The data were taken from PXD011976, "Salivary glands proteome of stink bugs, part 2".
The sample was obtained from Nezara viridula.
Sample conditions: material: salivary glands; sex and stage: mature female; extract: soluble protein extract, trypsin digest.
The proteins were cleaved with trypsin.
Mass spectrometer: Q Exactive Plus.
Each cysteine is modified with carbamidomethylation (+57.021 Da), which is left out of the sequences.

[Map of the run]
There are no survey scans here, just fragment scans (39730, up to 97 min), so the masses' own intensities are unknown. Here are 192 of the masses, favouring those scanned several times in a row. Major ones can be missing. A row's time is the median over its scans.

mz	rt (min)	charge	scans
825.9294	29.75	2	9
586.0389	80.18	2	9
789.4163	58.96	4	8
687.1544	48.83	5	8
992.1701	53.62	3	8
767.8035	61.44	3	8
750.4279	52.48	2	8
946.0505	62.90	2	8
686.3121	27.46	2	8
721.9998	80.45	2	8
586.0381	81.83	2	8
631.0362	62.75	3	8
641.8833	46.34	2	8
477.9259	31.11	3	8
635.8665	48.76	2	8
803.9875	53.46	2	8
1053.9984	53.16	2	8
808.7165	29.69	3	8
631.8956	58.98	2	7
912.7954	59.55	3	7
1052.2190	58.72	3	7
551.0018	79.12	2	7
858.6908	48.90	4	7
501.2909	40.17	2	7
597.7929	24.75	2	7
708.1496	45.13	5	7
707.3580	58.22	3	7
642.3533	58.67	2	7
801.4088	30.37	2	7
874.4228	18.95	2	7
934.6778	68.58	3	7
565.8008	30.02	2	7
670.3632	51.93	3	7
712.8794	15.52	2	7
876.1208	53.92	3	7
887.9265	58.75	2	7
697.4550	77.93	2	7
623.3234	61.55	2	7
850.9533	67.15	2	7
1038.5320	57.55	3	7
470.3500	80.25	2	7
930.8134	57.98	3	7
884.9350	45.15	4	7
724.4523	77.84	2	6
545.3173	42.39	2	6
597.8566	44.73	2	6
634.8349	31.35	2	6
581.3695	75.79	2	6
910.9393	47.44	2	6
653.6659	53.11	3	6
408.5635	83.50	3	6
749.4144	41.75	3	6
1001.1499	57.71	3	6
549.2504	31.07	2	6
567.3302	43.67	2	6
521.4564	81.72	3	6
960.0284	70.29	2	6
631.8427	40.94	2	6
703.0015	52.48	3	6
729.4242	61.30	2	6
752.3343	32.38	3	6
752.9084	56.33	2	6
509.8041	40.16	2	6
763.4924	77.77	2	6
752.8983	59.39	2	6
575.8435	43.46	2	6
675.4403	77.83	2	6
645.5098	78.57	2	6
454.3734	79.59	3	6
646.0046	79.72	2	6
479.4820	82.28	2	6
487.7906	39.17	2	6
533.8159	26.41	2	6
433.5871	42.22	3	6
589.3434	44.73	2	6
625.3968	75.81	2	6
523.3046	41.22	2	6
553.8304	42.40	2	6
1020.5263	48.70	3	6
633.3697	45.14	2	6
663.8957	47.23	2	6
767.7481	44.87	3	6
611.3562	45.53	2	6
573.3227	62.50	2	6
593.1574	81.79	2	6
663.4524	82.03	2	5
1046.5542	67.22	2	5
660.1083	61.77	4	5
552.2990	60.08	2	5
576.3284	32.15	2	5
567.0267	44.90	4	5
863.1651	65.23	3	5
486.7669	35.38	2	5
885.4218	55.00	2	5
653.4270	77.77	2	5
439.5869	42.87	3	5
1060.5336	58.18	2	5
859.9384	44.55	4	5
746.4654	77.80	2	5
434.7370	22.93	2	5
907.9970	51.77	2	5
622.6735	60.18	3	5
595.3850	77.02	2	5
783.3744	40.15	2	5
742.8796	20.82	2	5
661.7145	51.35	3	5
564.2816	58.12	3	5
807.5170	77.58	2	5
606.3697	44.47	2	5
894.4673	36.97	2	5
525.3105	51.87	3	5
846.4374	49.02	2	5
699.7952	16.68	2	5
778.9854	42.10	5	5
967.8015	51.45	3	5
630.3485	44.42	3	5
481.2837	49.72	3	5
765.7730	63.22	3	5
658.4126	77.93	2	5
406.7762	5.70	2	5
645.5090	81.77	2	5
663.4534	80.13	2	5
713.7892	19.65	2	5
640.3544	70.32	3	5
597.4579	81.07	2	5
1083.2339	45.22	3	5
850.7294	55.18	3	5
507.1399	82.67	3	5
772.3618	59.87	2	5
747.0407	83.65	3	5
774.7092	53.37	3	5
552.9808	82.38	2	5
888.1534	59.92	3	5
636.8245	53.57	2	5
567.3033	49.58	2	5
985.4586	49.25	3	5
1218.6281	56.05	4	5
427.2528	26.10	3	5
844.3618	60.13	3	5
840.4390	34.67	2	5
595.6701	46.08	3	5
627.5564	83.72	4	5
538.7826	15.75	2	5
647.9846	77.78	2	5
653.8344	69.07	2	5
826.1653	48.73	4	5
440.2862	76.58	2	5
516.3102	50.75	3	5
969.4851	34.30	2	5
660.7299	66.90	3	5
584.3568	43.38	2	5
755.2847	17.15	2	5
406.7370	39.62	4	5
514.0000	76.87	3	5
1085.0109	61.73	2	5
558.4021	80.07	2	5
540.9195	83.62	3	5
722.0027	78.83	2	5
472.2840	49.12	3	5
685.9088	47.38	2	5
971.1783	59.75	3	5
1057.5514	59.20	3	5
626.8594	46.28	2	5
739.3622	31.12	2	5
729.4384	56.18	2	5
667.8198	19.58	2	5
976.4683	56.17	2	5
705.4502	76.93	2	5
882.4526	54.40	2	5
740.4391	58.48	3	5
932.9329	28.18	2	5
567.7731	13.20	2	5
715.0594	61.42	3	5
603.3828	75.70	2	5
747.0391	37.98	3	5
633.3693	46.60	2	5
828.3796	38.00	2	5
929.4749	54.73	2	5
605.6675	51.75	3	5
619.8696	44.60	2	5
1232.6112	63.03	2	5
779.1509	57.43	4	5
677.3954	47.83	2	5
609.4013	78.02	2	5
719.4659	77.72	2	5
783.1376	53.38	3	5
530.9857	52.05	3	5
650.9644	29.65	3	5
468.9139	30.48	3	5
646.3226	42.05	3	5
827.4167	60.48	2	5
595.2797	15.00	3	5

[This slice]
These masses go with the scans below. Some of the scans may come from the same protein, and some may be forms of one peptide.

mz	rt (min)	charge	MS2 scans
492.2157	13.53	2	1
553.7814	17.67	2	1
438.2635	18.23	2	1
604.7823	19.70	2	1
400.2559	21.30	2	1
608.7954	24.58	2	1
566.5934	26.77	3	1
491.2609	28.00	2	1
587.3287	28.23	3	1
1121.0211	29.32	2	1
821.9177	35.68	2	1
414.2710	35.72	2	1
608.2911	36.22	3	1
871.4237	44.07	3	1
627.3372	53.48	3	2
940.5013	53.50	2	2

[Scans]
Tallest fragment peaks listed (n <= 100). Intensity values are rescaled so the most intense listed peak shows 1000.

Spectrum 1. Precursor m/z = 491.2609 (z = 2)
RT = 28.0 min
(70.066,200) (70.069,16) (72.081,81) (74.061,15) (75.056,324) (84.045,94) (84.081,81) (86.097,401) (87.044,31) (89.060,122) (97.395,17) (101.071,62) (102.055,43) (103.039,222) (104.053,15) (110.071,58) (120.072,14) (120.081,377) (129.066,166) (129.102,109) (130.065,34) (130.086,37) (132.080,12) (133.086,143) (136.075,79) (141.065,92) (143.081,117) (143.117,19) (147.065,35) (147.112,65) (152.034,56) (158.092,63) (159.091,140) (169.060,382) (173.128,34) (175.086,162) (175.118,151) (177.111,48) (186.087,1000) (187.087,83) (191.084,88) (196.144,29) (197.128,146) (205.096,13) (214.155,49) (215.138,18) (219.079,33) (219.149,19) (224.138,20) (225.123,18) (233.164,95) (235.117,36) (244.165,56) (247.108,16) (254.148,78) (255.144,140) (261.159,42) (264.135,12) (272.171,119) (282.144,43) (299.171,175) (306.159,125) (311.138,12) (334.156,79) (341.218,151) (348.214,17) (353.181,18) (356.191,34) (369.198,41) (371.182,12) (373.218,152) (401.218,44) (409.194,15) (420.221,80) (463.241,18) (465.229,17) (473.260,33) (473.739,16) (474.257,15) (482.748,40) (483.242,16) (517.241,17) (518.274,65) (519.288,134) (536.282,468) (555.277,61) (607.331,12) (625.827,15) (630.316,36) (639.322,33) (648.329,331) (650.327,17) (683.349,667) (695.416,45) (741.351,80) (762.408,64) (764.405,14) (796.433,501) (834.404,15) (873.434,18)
Fragment ions: imm P (70.07); imm T (74.06); imm Q-NH3 (84.05); imm L/I (86.10); imm Q (101.07); imm F (120.08); imm Y (136.08); a2 (158.09); b2-NH3 (169.06); y1 (175.12); b2 (186.09); int(LF-CO) (233.16); y2-NH3 (255.14); int(LF) (261.16); y2 (272.17); b3-NH3 (282.14); b3 (299.17); int(FY) (311.14); y3-NH3 (356.19); y3 (373.22); parent-NH3++ (482.75); y4-H2O (518.27); y4 (536.28); y5 (683.35); y6 (796.43)
First choice: GQLFYTPR [secure]
Probable second peptide in the scan: FWEVSTGR, 2+, precursor 491.24. Ions: b2 (334.16); y4 (420.22); y5 (519.29); y6 (648.33); y7 (834.40)

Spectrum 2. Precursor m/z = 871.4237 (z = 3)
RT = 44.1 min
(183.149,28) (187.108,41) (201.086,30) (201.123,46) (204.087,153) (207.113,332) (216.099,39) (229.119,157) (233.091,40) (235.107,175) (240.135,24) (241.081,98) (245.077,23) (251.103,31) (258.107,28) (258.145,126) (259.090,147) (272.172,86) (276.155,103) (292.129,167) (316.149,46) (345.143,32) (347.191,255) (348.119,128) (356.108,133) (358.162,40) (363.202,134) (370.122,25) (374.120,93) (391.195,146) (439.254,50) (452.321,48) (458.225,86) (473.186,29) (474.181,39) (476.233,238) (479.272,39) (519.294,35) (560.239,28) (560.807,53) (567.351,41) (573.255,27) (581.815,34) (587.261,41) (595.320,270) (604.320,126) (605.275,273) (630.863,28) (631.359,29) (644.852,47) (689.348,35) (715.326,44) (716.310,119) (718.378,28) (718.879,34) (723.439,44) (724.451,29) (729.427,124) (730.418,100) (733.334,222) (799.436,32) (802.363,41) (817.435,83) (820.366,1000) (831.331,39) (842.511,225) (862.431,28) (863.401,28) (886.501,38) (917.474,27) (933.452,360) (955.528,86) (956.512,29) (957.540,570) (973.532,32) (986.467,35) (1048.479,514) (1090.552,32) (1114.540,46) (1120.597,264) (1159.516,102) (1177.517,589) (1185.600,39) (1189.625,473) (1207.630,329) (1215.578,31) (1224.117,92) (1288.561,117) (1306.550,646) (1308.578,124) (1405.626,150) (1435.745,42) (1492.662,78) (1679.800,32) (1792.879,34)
Fragment ions: int(SV) (187.11); int(EA) (201.09); int(LS) (201.12); a2 (207.11); int(SQ) (216.10); int(LD) (229.12); int(YS-H2O) (233.09); b2 (235.11); int(EE-H2O) (241.08); int(ED) (245.08); int(YS) (251.10); int(QE) (258.11); y2-H2O (258.15); int(EE) (259.09); y2 (276.16); b3 (292.13); int(SVE) (316.15); y3 (347.19); int(EED-H2O) (356.11); y6-H2O++ (358.16); a4 (363.20); int(EED) (374.12); b4 (391.20); int(PILD) (439.25); int(KPIL) (452.32); y4-H2O (458.23); int(VEED) (473.19); int(SQEE) (474.18); y4 (476.23); b9++ (479.27); b5 (519.29); b10++ (560.81); y5-H2O (587.26); b11-H2O++ (595.32); b11++ (604.32); y5 (605.28); b12-H2O++ (644.85); int(PILDYS) (689.35); y6-H2O (715.33); y6-NH3 (716.31); b13++ (718.38); b13++ M+1 (718.88); b7 (729.43); y6 (733.33); y7-H2O (802.36); y7 (820.37); b8 (842.51); y8 (933.45); b9 (957.54); y9 (1048.48); b10 (1120.60); y10-H2O (1159.52); y10 (1177.52); b11-H2O (1189.63); b11 (1207.63); y11-H2O (1288.56); y11 (1306.55); y12 (1405.63); b13 (1435.75); y13 (1492.66); b15 (1679.80); b16 (1792.88)
First choice: SFGVKPILDYSVEEDLSQEEAEK [favoured]; or SFGVKPILDYSVEEDISQEEAEK [outside chance]
I/L variants: identical fragment masses.

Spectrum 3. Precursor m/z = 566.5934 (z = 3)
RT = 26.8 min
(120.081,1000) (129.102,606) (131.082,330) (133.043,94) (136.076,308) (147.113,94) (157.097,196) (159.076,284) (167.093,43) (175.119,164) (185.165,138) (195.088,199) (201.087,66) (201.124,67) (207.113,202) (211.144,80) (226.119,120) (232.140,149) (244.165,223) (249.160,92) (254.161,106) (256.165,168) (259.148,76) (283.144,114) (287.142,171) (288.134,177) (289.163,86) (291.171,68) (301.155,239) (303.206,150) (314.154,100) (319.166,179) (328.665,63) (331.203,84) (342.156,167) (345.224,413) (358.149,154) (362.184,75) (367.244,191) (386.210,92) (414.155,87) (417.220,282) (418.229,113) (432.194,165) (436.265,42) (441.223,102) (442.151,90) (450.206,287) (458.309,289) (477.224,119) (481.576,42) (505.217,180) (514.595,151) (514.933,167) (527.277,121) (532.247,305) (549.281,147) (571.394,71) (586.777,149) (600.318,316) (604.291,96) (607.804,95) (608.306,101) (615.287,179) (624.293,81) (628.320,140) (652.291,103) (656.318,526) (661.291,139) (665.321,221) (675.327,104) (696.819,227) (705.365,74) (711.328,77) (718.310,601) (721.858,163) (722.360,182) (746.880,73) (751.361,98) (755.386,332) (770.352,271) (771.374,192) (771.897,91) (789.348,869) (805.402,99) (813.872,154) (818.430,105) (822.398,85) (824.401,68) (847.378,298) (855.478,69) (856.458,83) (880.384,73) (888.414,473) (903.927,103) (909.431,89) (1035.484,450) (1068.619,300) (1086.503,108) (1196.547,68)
Fragment ions: imm F (120.08); a2 (131.08); imm Y (136.08); b2 (159.08); y1 (175.12); b3-H2O (288.13); y2 (289.16); int(GHF) (342.16); int(YGH) (358.15); y3 (417.22); int(GHFV) (441.22); int(FYGH) (505.22); y4 (532.25); y10++ (586.78); y11++ (615.29); y5 (661.29); y12++ (696.82); y6 (718.31); y13++ (770.35); y7 (789.35); y14++ (813.87); y8 (888.41); b8 (909.43); y9 (1035.48)
First choice: ASFYGHFVAGEDQNR [secure]

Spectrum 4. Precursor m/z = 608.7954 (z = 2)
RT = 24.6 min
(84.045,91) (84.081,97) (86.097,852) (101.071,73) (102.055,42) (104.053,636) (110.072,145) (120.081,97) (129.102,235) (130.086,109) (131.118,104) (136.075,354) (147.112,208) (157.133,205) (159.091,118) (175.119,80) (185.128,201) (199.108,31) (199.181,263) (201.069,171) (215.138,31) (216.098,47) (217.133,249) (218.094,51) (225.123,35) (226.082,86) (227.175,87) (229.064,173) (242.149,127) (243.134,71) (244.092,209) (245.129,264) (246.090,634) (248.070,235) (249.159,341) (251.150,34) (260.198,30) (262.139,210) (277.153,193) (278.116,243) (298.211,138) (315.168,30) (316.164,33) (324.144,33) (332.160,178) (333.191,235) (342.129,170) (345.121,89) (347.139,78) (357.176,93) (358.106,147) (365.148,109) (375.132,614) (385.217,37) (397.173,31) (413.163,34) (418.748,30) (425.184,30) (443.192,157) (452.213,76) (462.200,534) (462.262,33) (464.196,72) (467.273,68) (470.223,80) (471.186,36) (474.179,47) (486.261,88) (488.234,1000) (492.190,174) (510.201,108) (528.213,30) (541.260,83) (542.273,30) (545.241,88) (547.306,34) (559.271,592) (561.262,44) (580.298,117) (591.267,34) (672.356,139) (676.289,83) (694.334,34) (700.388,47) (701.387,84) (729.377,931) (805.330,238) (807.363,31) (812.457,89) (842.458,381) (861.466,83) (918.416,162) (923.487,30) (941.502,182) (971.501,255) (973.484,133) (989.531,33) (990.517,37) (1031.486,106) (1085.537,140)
Fragment ions: imm E-H2O (84.05); imm K-NH3 (84.08); imm L/I (86.10); imm E (102.06); imm M (104.05); y1-H2O (129.10); y1-NH3 (130.09); y1 (147.11); int(IA-CO) (157.13); int(IA) (185.13); int(EL-CO) (215.14); int(NE-CO) (216.10); a2 (218.09); int(EL-H2O) (225.12); int(NE-H2O) (226.08); b2-NH3 (229.06); int(GIA) (242.15); int(EL) (243.13); int(NE) (244.09); b2 (246.09); y2 (262.14); int(PED) (342.13); a3 (347.14); int(NEL) (357.18); b3-NH3 (358.11); b3 (375.13); int(APED) (413.16); y4-H2O (470.22); b4-NH3 (471.19); y4 (488.23); b5-NH3 (528.21); y5-H2O (541.26); b5 (545.24); y5 (559.27); y6 (672.36); y7 (729.38); y8 (842.46); y9 (971.50); y10 (1085.54)
First choice: MNELGIAPEDK [secure]

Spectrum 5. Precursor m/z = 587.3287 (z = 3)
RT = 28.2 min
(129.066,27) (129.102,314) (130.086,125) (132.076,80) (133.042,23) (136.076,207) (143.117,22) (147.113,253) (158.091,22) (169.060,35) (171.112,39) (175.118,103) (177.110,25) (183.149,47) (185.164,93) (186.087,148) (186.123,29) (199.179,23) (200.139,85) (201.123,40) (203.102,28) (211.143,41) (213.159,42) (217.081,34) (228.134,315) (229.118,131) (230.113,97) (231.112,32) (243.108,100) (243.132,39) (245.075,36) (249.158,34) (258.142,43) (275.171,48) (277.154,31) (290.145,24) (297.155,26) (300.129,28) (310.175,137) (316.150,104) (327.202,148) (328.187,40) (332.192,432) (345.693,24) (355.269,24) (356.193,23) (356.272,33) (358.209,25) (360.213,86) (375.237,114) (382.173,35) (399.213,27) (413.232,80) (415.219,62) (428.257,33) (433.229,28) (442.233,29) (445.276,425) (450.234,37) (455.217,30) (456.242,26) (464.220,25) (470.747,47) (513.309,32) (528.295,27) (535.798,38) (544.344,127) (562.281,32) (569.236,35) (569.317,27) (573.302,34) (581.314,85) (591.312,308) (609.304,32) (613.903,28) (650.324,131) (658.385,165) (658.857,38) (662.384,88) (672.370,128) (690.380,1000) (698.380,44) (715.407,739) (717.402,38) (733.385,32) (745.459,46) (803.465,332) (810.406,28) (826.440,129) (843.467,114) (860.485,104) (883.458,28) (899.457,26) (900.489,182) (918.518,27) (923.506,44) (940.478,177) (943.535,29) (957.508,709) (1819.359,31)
Fragment ions: y1-H2O (129.10); y1-NH3 (130.09); int(IG-CO) (143.12); y1 (147.11); int(GQ-CO) (158.09); int(IG) (171.11); int(VI-CO) (185.16); int(GQ) (186.09); int(EV-CO) (201.12); int(VI) (213.16); int(SE) (217.08); int(IGG) (228.13); int(EV) (229.12); int(GGQ) (243.11); y2-NH3 (258.14); y2 (275.17); int(QGN) (300.13); int(VSE) (316.15); int(NVI) (327.20); y3 (332.19); b6++ (345.69); int(IGGQ) (356.19); y7++ (358.21); b3 (375.24); int(VSEV) (415.22); y9-NH3++ (442.23); y4 (445.28); y10-NH3++ (470.75); y11++ (535.80); y5 (544.34); b5-H2O (573.30); b5 (591.31); y6 (658.39); a6 (662.38); b6-H2O (672.37); b6 (690.38); y7-NH3 (698.38); y7 (715.41); b7 (803.47); y8-NH3 (826.44); y8 (843.47); b8 (860.49); y9-NH3 (883.46); y9 (900.49); y10-NH3 (940.48); y10 (957.51)
First choice: KFVSEVIGGQGNVIGQK [secure]

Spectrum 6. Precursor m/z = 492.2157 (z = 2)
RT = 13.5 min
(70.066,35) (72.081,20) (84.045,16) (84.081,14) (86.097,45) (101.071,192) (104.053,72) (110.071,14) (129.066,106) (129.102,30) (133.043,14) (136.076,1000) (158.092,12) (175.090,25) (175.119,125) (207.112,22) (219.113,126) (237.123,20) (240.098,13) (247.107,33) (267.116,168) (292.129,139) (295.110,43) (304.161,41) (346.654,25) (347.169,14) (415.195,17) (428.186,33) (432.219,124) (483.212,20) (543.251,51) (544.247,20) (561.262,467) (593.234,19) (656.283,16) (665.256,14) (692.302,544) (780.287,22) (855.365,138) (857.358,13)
Fragment ions: imm E-H2O (84.05); a2 (101.07); imm M (104.05); b2 (129.07); imm Y (136.08); y1-NH3 (158.09); y1 (175.12); int(YM-CO) (267.12); b3 (292.13); int(YM) (295.11); y2 (304.16); y5++ (346.65); y3-NH3 (415.20); y6++ (428.19); y3 (432.22); parent-H2O++ (483.21); y4-H2O (543.25); y4 (561.26); y5 (692.30); y6 (855.37)
First choice: GAYMEQER [secure]

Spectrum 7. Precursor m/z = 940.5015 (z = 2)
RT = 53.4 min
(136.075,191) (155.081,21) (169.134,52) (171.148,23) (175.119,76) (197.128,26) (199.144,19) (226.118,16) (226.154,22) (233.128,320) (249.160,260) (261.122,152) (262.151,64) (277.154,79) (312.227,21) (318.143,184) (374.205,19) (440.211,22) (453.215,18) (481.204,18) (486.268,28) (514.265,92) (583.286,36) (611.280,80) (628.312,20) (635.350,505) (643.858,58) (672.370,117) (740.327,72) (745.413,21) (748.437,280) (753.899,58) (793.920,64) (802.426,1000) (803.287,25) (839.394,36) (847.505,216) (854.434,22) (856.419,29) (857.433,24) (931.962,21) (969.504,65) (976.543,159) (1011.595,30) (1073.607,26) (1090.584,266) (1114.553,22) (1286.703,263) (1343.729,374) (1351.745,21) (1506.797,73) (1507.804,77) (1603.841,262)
Fragment ions: imm Y (136.08); int(GP) (155.08); int(PV-CO) (169.13); y1 (175.12); int(PV) (197.13); int(PY-CO) (233.13); a2 (249.16); int(PY) (261.12); y2 (262.15); b2 (277.15); int(PYG) (318.14); b3 (374.21); int(PVNE) (440.21); int(PYGPV) (514.27); int(PYGPVN) (628.31); y5 (635.35); y11++ (643.86); y12++ (672.37); y6 (748.44); y13++ (753.90); y14-NH3++ (793.92); y14++ (802.43); y7 (847.51); y8 (976.54); y9 (1090.58); b10-H2O (1114.55); y11 (1286.70); y12 (1343.73); y13 (1506.80); y13 M+1 (1507.80); y14 (1603.84)
First choice: YIPYGPVNEVLPYLSR [secure]

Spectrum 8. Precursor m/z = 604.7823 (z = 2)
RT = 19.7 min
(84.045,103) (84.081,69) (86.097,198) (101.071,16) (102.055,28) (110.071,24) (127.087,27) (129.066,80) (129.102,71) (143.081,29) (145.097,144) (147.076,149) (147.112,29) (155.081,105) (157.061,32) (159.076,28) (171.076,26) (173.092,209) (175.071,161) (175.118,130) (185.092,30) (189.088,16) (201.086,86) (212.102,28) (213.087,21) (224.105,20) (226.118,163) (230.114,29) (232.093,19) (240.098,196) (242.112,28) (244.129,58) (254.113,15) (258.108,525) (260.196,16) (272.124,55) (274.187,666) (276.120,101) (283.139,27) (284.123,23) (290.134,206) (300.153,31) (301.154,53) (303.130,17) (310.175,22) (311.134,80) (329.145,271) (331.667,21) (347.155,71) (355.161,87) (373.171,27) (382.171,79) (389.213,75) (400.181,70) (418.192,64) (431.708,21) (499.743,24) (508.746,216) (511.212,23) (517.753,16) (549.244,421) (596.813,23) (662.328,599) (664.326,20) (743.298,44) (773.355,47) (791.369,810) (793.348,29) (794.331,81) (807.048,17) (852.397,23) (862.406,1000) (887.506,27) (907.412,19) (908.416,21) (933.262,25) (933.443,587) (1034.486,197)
Fragment ions: imm E-H2O (84.05); imm L/I (86.10); imm E (102.06); int(AA) (143.08); int(TA-CO) (145.10); a2 (147.08); int(TA-H2O) (155.08); b2-H2O (157.06); int(ST-H2O) (171.08); int(TA) (173.09); b2 (175.07); y1 (175.12); int(ST) (189.09); int(AE) (201.09); int(TAA-H2O) (226.12); int(TAA) (244.13); int(AAE-H2O) (254.11); b3-H2O (258.11); int(AAE) (272.12); y2 (274.19); b3 (276.12); b4-H2O (329.15); y5++ (331.67); b4 (347.16); int(TAAE) (373.17); y3 (389.21); b5-H2O (400.18); b5 (418.19); y7++ (431.71); y9-H2O++ (508.75); y9++ (517.75); y4 (549.24); y5 (662.33); y6-H2O (773.36); y6 (791.37); y7 (862.41); y8 (933.44); y9 (1034.49)
First choice: SSTAAELCDVR [secure]

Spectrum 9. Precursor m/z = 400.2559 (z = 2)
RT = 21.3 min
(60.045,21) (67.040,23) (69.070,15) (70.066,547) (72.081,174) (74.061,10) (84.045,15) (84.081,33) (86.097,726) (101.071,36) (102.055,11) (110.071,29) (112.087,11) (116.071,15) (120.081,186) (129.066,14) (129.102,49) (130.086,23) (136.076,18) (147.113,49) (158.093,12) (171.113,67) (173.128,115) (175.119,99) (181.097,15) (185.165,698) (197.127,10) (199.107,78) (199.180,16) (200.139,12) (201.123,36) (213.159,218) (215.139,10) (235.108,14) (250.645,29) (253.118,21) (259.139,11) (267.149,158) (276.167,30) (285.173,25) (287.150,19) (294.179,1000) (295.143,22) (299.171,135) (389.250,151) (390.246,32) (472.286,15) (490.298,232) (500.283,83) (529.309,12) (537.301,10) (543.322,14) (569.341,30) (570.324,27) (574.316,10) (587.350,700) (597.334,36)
Fragment ions: imm P (70.07); imm V (72.08); imm T (74.06); imm L/I (86.10); imm R-NH3 (112.09); y1-NH3 (158.09); int(PT-CO) (171.11); y1 (175.12); int(PT-H2O) (181.10); a2 (185.17); int(VP) (197.13); int(PT) (199.11); b2 (213.16); int(TL) (215.14); y2-NH3 (259.14); y2 (276.17); y5-H2O++ (285.17); y5++ (294.18); y3 (389.25); y4-H2O (472.29); y4 (490.30); y5-H2O (569.34); y5-NH3 (570.32); y5 (587.35)
First choice: IVPTLTR [secure]

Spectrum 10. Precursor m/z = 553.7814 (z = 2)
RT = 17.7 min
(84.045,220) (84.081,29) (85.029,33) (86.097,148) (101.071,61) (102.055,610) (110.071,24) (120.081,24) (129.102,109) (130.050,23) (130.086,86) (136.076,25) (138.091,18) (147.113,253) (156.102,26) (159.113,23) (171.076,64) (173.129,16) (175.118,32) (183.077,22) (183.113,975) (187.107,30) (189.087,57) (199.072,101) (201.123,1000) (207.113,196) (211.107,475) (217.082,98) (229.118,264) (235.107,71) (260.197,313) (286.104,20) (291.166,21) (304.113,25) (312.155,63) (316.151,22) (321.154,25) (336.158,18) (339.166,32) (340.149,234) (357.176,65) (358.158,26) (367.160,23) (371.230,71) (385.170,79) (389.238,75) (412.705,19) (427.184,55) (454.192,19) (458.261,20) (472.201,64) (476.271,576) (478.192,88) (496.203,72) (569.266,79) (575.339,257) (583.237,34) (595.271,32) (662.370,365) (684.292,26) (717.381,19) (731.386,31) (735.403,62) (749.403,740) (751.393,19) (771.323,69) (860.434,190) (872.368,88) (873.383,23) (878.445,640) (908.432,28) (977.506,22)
Fragment ions: imm E-H2O (84.05); imm K-NH3 (84.08); imm L/I (86.10); a1 (102.06); y1-H2O (129.10); y1-NH3 (130.09); y1 (147.11); int(SV-CO) (159.11); int(SV) (187.11); int(ES-CO) (189.09); int(ES-H2O) (199.07); a2 (201.12); b2-H2O (211.11); int(ES) (217.08); b2 (229.12); y2 (260.20); int(ESS-H2O) (286.10); int(ESS) (304.11); int(VES) (316.15); b3-H2O (340.15); b3 (358.16); y3-H2O (371.23); y3 (389.24); b4-H2O (427.18); y4-H2O (458.26); y4 (476.27); y5 (575.34); y6 (662.37); y7-H2O (731.39); y7 (749.40); y8-H2O (860.43); y8 (878.45); y9 (977.51)
First choice: EVESSVSEIK [secure]
Probable second peptide in the scan: SFTSDYSSGR, 2+, precursor 553.74. Ions: y1 (175.12); b2 (235.11); b3 (336.16); y5 (569.27); y6 (684.29); y7 (771.32); y8 (872.37)

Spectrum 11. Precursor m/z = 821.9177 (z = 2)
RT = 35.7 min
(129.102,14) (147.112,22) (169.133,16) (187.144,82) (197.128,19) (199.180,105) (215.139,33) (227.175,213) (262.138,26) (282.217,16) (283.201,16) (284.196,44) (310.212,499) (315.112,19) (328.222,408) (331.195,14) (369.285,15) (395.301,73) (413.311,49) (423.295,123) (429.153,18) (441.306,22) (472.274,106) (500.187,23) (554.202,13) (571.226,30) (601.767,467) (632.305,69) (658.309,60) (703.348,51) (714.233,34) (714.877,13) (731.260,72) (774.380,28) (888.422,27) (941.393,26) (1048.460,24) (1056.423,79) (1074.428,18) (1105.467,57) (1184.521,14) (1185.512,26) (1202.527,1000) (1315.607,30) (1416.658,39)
Fragment ions: y1-H2O (129.10); y1 (147.11); a2 (187.14); b2-H2O (197.13); b2 (215.14); y2 (262.14); b3-H2O (310.21); b3 (328.22); y10++ (658.31); y10 (1315.61)
First choice: ITLEMMRKYNTDK [uncertain]

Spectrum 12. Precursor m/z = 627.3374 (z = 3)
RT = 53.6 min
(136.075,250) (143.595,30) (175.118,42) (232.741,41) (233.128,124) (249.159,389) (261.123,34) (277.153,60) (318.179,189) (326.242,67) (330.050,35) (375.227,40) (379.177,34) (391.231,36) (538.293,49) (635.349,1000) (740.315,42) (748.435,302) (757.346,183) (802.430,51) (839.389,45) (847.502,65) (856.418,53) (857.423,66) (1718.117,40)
Same neutral mass as scan 7, in a different charge state and at about the same time. The peaks in common include that scan's b2, y1, y5, y6, y7 and y14++.
Fragment ions: imm Y (136.08); y1 (175.12); int(PY-CO) (233.13); a2 (249.16); int(PY) (261.12); b2 (277.15); y5++ (318.18); y4 (538.29); y5 (635.35); y6 (748.44); y14++ (802.43); y7 (847.50)
First choice: YIPYGPVNEVLPYLSR [probable]

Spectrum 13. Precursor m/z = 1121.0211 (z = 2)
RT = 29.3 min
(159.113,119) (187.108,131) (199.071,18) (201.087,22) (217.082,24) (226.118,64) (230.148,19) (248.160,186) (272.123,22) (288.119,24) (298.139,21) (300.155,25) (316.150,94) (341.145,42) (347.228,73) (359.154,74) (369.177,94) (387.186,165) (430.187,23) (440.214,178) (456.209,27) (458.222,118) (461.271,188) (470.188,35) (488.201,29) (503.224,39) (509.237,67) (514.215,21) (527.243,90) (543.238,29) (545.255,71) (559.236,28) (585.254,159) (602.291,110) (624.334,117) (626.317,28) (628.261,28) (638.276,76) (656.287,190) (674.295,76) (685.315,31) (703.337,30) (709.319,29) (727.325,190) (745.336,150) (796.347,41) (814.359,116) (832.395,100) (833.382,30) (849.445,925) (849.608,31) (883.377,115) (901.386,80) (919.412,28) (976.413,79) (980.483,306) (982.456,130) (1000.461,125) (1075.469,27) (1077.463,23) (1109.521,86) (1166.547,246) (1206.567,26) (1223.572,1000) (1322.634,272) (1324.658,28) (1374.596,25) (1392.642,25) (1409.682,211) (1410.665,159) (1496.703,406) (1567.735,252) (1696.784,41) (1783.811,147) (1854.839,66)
Fragment ions: a2 (159.11); b2 (187.11); int(SE-H2O) (199.07); int(EA) (201.09); int(SE) (217.08); int(PQ) (226.12); y2-H2O (230.15); y2 (248.16); int(EAA) (272.12); int(ASE) (288.12); b3-H2O (298.14); int(VEA) (300.16); b3 (316.15); y3 (347.23); int(EAAS) (359.15); b4-H2O (369.18); b4 (387.19); b5-H2O (440.21); b5 (458.22); y4 (461.27); int(PQYN) (503.22); b6-H2O (527.24); b6 (545.26); int(PQYNV) (602.29); y5 (624.33); b7-H2O (656.29); b7 (674.30); int(PQYNVT) (703.34); b8-H2O (727.33); b8 (745.34); b9-H2O (814.36); y7 (849.45); b10-H2O (901.39); y8 (980.48); b11-H2O (1000.46); y9 (1109.52); y10 (1166.55); y11 (1223.57); y12 (1322.63); b15-H2O (1374.60); y13-NH3 (1392.64); y13 (1409.68); y14 (1496.70); y15 (1567.74); y16 (1696.78); y17 (1783.81); y18 (1854.84)
First choice: SVEAASEASSVGGEMPQYNVTK [secure]

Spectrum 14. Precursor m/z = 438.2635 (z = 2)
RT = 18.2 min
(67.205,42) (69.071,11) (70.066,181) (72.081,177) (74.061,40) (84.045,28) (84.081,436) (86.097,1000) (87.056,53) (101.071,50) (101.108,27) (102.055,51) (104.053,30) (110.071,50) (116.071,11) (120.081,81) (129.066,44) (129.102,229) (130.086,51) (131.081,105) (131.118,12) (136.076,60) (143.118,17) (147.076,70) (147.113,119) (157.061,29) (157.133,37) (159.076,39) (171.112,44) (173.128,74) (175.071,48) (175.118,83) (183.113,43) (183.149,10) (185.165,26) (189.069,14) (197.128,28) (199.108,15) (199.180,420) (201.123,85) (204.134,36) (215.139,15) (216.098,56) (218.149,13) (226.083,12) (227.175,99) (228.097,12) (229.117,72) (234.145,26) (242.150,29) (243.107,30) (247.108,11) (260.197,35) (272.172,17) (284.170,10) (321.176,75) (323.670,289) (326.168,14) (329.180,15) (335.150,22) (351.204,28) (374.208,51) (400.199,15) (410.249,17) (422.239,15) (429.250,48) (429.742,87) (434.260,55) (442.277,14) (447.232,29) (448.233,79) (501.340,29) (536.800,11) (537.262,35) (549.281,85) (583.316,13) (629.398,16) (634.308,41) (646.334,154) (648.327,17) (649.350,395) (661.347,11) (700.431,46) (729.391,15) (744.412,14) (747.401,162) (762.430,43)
Fragment ions: imm Q-NH3 (84.05); imm K-NH3 (84.08); imm L/I (86.10); imm Q (101.07); imm K (101.11); y1-H2O (129.10); y1-NH3 (130.09); y1 (147.11); a2 (199.18); b2 (227.18); y2 (234.15); y3 (321.18); int(ISQ) (329.18); y4 (434.26); y6 (649.35); y7 (762.43)
First choice: LISQLSSK [secure]
Probable second peptide in the scan: IDPTLCR, 2+, precursor 437.73. Ions: y1 (175.12); b2 (229.12); b3 (326.17); y2 (335.15); y3 (448.23); y4 (549.28); y5 (646.33)

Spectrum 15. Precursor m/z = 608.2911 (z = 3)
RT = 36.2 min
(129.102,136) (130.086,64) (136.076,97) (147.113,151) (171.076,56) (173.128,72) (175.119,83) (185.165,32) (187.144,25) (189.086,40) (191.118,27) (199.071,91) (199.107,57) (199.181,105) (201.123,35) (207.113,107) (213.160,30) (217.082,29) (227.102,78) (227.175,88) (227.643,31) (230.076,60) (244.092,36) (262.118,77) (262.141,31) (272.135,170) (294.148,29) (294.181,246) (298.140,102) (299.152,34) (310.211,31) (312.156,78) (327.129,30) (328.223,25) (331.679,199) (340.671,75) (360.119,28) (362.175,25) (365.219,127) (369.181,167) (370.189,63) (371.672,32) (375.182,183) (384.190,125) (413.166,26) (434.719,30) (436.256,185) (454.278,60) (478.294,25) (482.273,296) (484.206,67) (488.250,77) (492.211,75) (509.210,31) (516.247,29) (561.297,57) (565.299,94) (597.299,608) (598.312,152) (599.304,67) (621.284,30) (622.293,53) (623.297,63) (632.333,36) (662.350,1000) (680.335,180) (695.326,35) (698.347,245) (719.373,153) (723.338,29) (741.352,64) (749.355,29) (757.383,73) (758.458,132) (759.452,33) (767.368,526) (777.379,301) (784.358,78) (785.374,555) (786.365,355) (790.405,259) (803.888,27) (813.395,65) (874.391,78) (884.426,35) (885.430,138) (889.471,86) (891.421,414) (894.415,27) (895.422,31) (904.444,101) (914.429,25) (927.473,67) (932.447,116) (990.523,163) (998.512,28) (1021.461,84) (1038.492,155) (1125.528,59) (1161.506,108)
Fragment ions: y1-H2O (129.10); y1-NH3 (130.09); y1 (147.11); int(TS-H2O) (171.08); int(TS) (189.09); int(DT-H2O) (199.07); int(PE-CO) (199.11); int(DT) (217.08); int(PE) (227.10); int(ND) (230.08); int(FN) (262.12); b2 (272.14); y2 (294.18); int(PEA) (298.14); b5++ (299.15); int(NDP) (327.13); y6++ (331.68); b6-H2O++ (340.67); y3 (365.22); b7-H2O++ (384.19); int(DPEA) (413.17); y4 (436.26); a4 (454.28); b4 (482.27); int(PEAAF) (516.25); y5 (565.30); b5 (597.30); y6 (662.35); b6-H2O (680.34); b6 (698.35); a7 (757.38); b7-H2O (767.37); y7 (777.38); b7 (785.37); y8-NH3 (874.39); y8 (891.42); b8-H2O (914.43); b8 (932.45); y9-NH3 (1021.46); y9 (1038.49); y10 (1125.53); b10 (1161.51)
First choice: RDPLDTSFNDPEAAFK [secure]
Probable second peptide in the scan: LLTVASALESGR, 2+, precursor 608.85. Ions: y1 (175.12); b2 (227.18); b3 (328.22); y5 (561.30); y6 (632.33); y7 (719.37); y8 (790.41); y9 (889.47); y10 (990.52)

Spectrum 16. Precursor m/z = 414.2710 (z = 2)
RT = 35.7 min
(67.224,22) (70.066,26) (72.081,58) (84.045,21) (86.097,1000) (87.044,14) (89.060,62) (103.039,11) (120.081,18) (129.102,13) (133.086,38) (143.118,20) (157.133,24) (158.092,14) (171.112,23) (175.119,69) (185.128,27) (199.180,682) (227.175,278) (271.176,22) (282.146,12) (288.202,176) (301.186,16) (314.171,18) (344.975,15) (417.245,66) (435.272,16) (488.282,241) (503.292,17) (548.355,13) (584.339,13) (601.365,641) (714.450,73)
Fragment ions: imm E-H2O (84.05); imm L/I (86.10); int(LA-CO) (157.13); y1-NH3 (158.09); y1 (175.12); int(LA) (185.13); a2 (199.18); b2 (227.18); y2-NH3 (271.18); y2 (288.20); y5++ (301.19); int(LAE) (314.17); y3 (417.25); y4 (488.28); y5-NH3 (584.34); y5 (601.37); y6 (714.45)
First choice: LLLAELR [secure]

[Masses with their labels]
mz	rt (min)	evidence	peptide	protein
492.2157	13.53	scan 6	GAYMEQER	Proline dehydrogenase (A0A9P0E4N5)
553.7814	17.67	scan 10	EVESSVSEIK	Proline dehydrogenase (A0A9P0E4N5)
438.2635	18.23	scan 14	LISQLSSK	Proline dehydrogenase (A0A9P0E4N5)
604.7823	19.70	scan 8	SSTAAELCDVR	Proline dehydrogenase (A0A9P0E4N5)
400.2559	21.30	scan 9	IVPTLTR	Proline dehydrogenase (A0A9P0E4N5)
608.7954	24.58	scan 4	MNELGIAPEDK	Proline dehydrogenase (A0A9P0E4N5)
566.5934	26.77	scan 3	ASFYGHFVAGEDQNR	Proline dehydrogenase (A0A9P0E4N5)
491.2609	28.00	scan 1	GQLFYTPR	Proline dehydrogenase (A0A9P0E4N5)
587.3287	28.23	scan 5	KFVSEVIGGQGNVIGQK	Proline dehydrogenase (A0A9P0E4N5)
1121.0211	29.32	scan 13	SVEAASEASSVGGEMPQYNVTK	Proline dehydrogenase (A0A9P0E4N5)
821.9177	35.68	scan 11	ITLEMMRKYNTDK (only a guess)	Proline dehydrogenase (A0A9P0E4N5), if the peptide is right
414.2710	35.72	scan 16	LLLAELR	Proline dehydrogenase (A0A9P0E4N5)
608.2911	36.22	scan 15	RDPLDTSFNDPEAAFK	Proline dehydrogenase (A0A9P0E4N5)
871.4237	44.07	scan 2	SFGVKPILDYSVEEDLSQEEAEK (I or L uncertain)	Proline dehydrogenase (A0A9P0E4N5)
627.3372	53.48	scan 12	YIPYGPVNEVLPYLSR	Proline dehydrogenase (A0A9P0E4N5)
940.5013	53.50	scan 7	YIPYGPVNEVLPYLSR	Proline dehydrogenase (A0A9P0E4N5)

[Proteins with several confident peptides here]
- Scans 1, 2, 3, 4, 5, 6, 7, 8, 9, 10, 12, 13, 14, 15 and 16: 14 peptides of Proline dehydrogenase (NEZAVI_LOCUS4461, A0A9P0E4N5). These scans cover residues 46-56, 62-77, 125-146, 149-171, 173-204, 276-292, 357-364, 457-464, 529-539, 567-582, 600-606 and 612-619 of its 625 residues. Scan 11 may belong here too.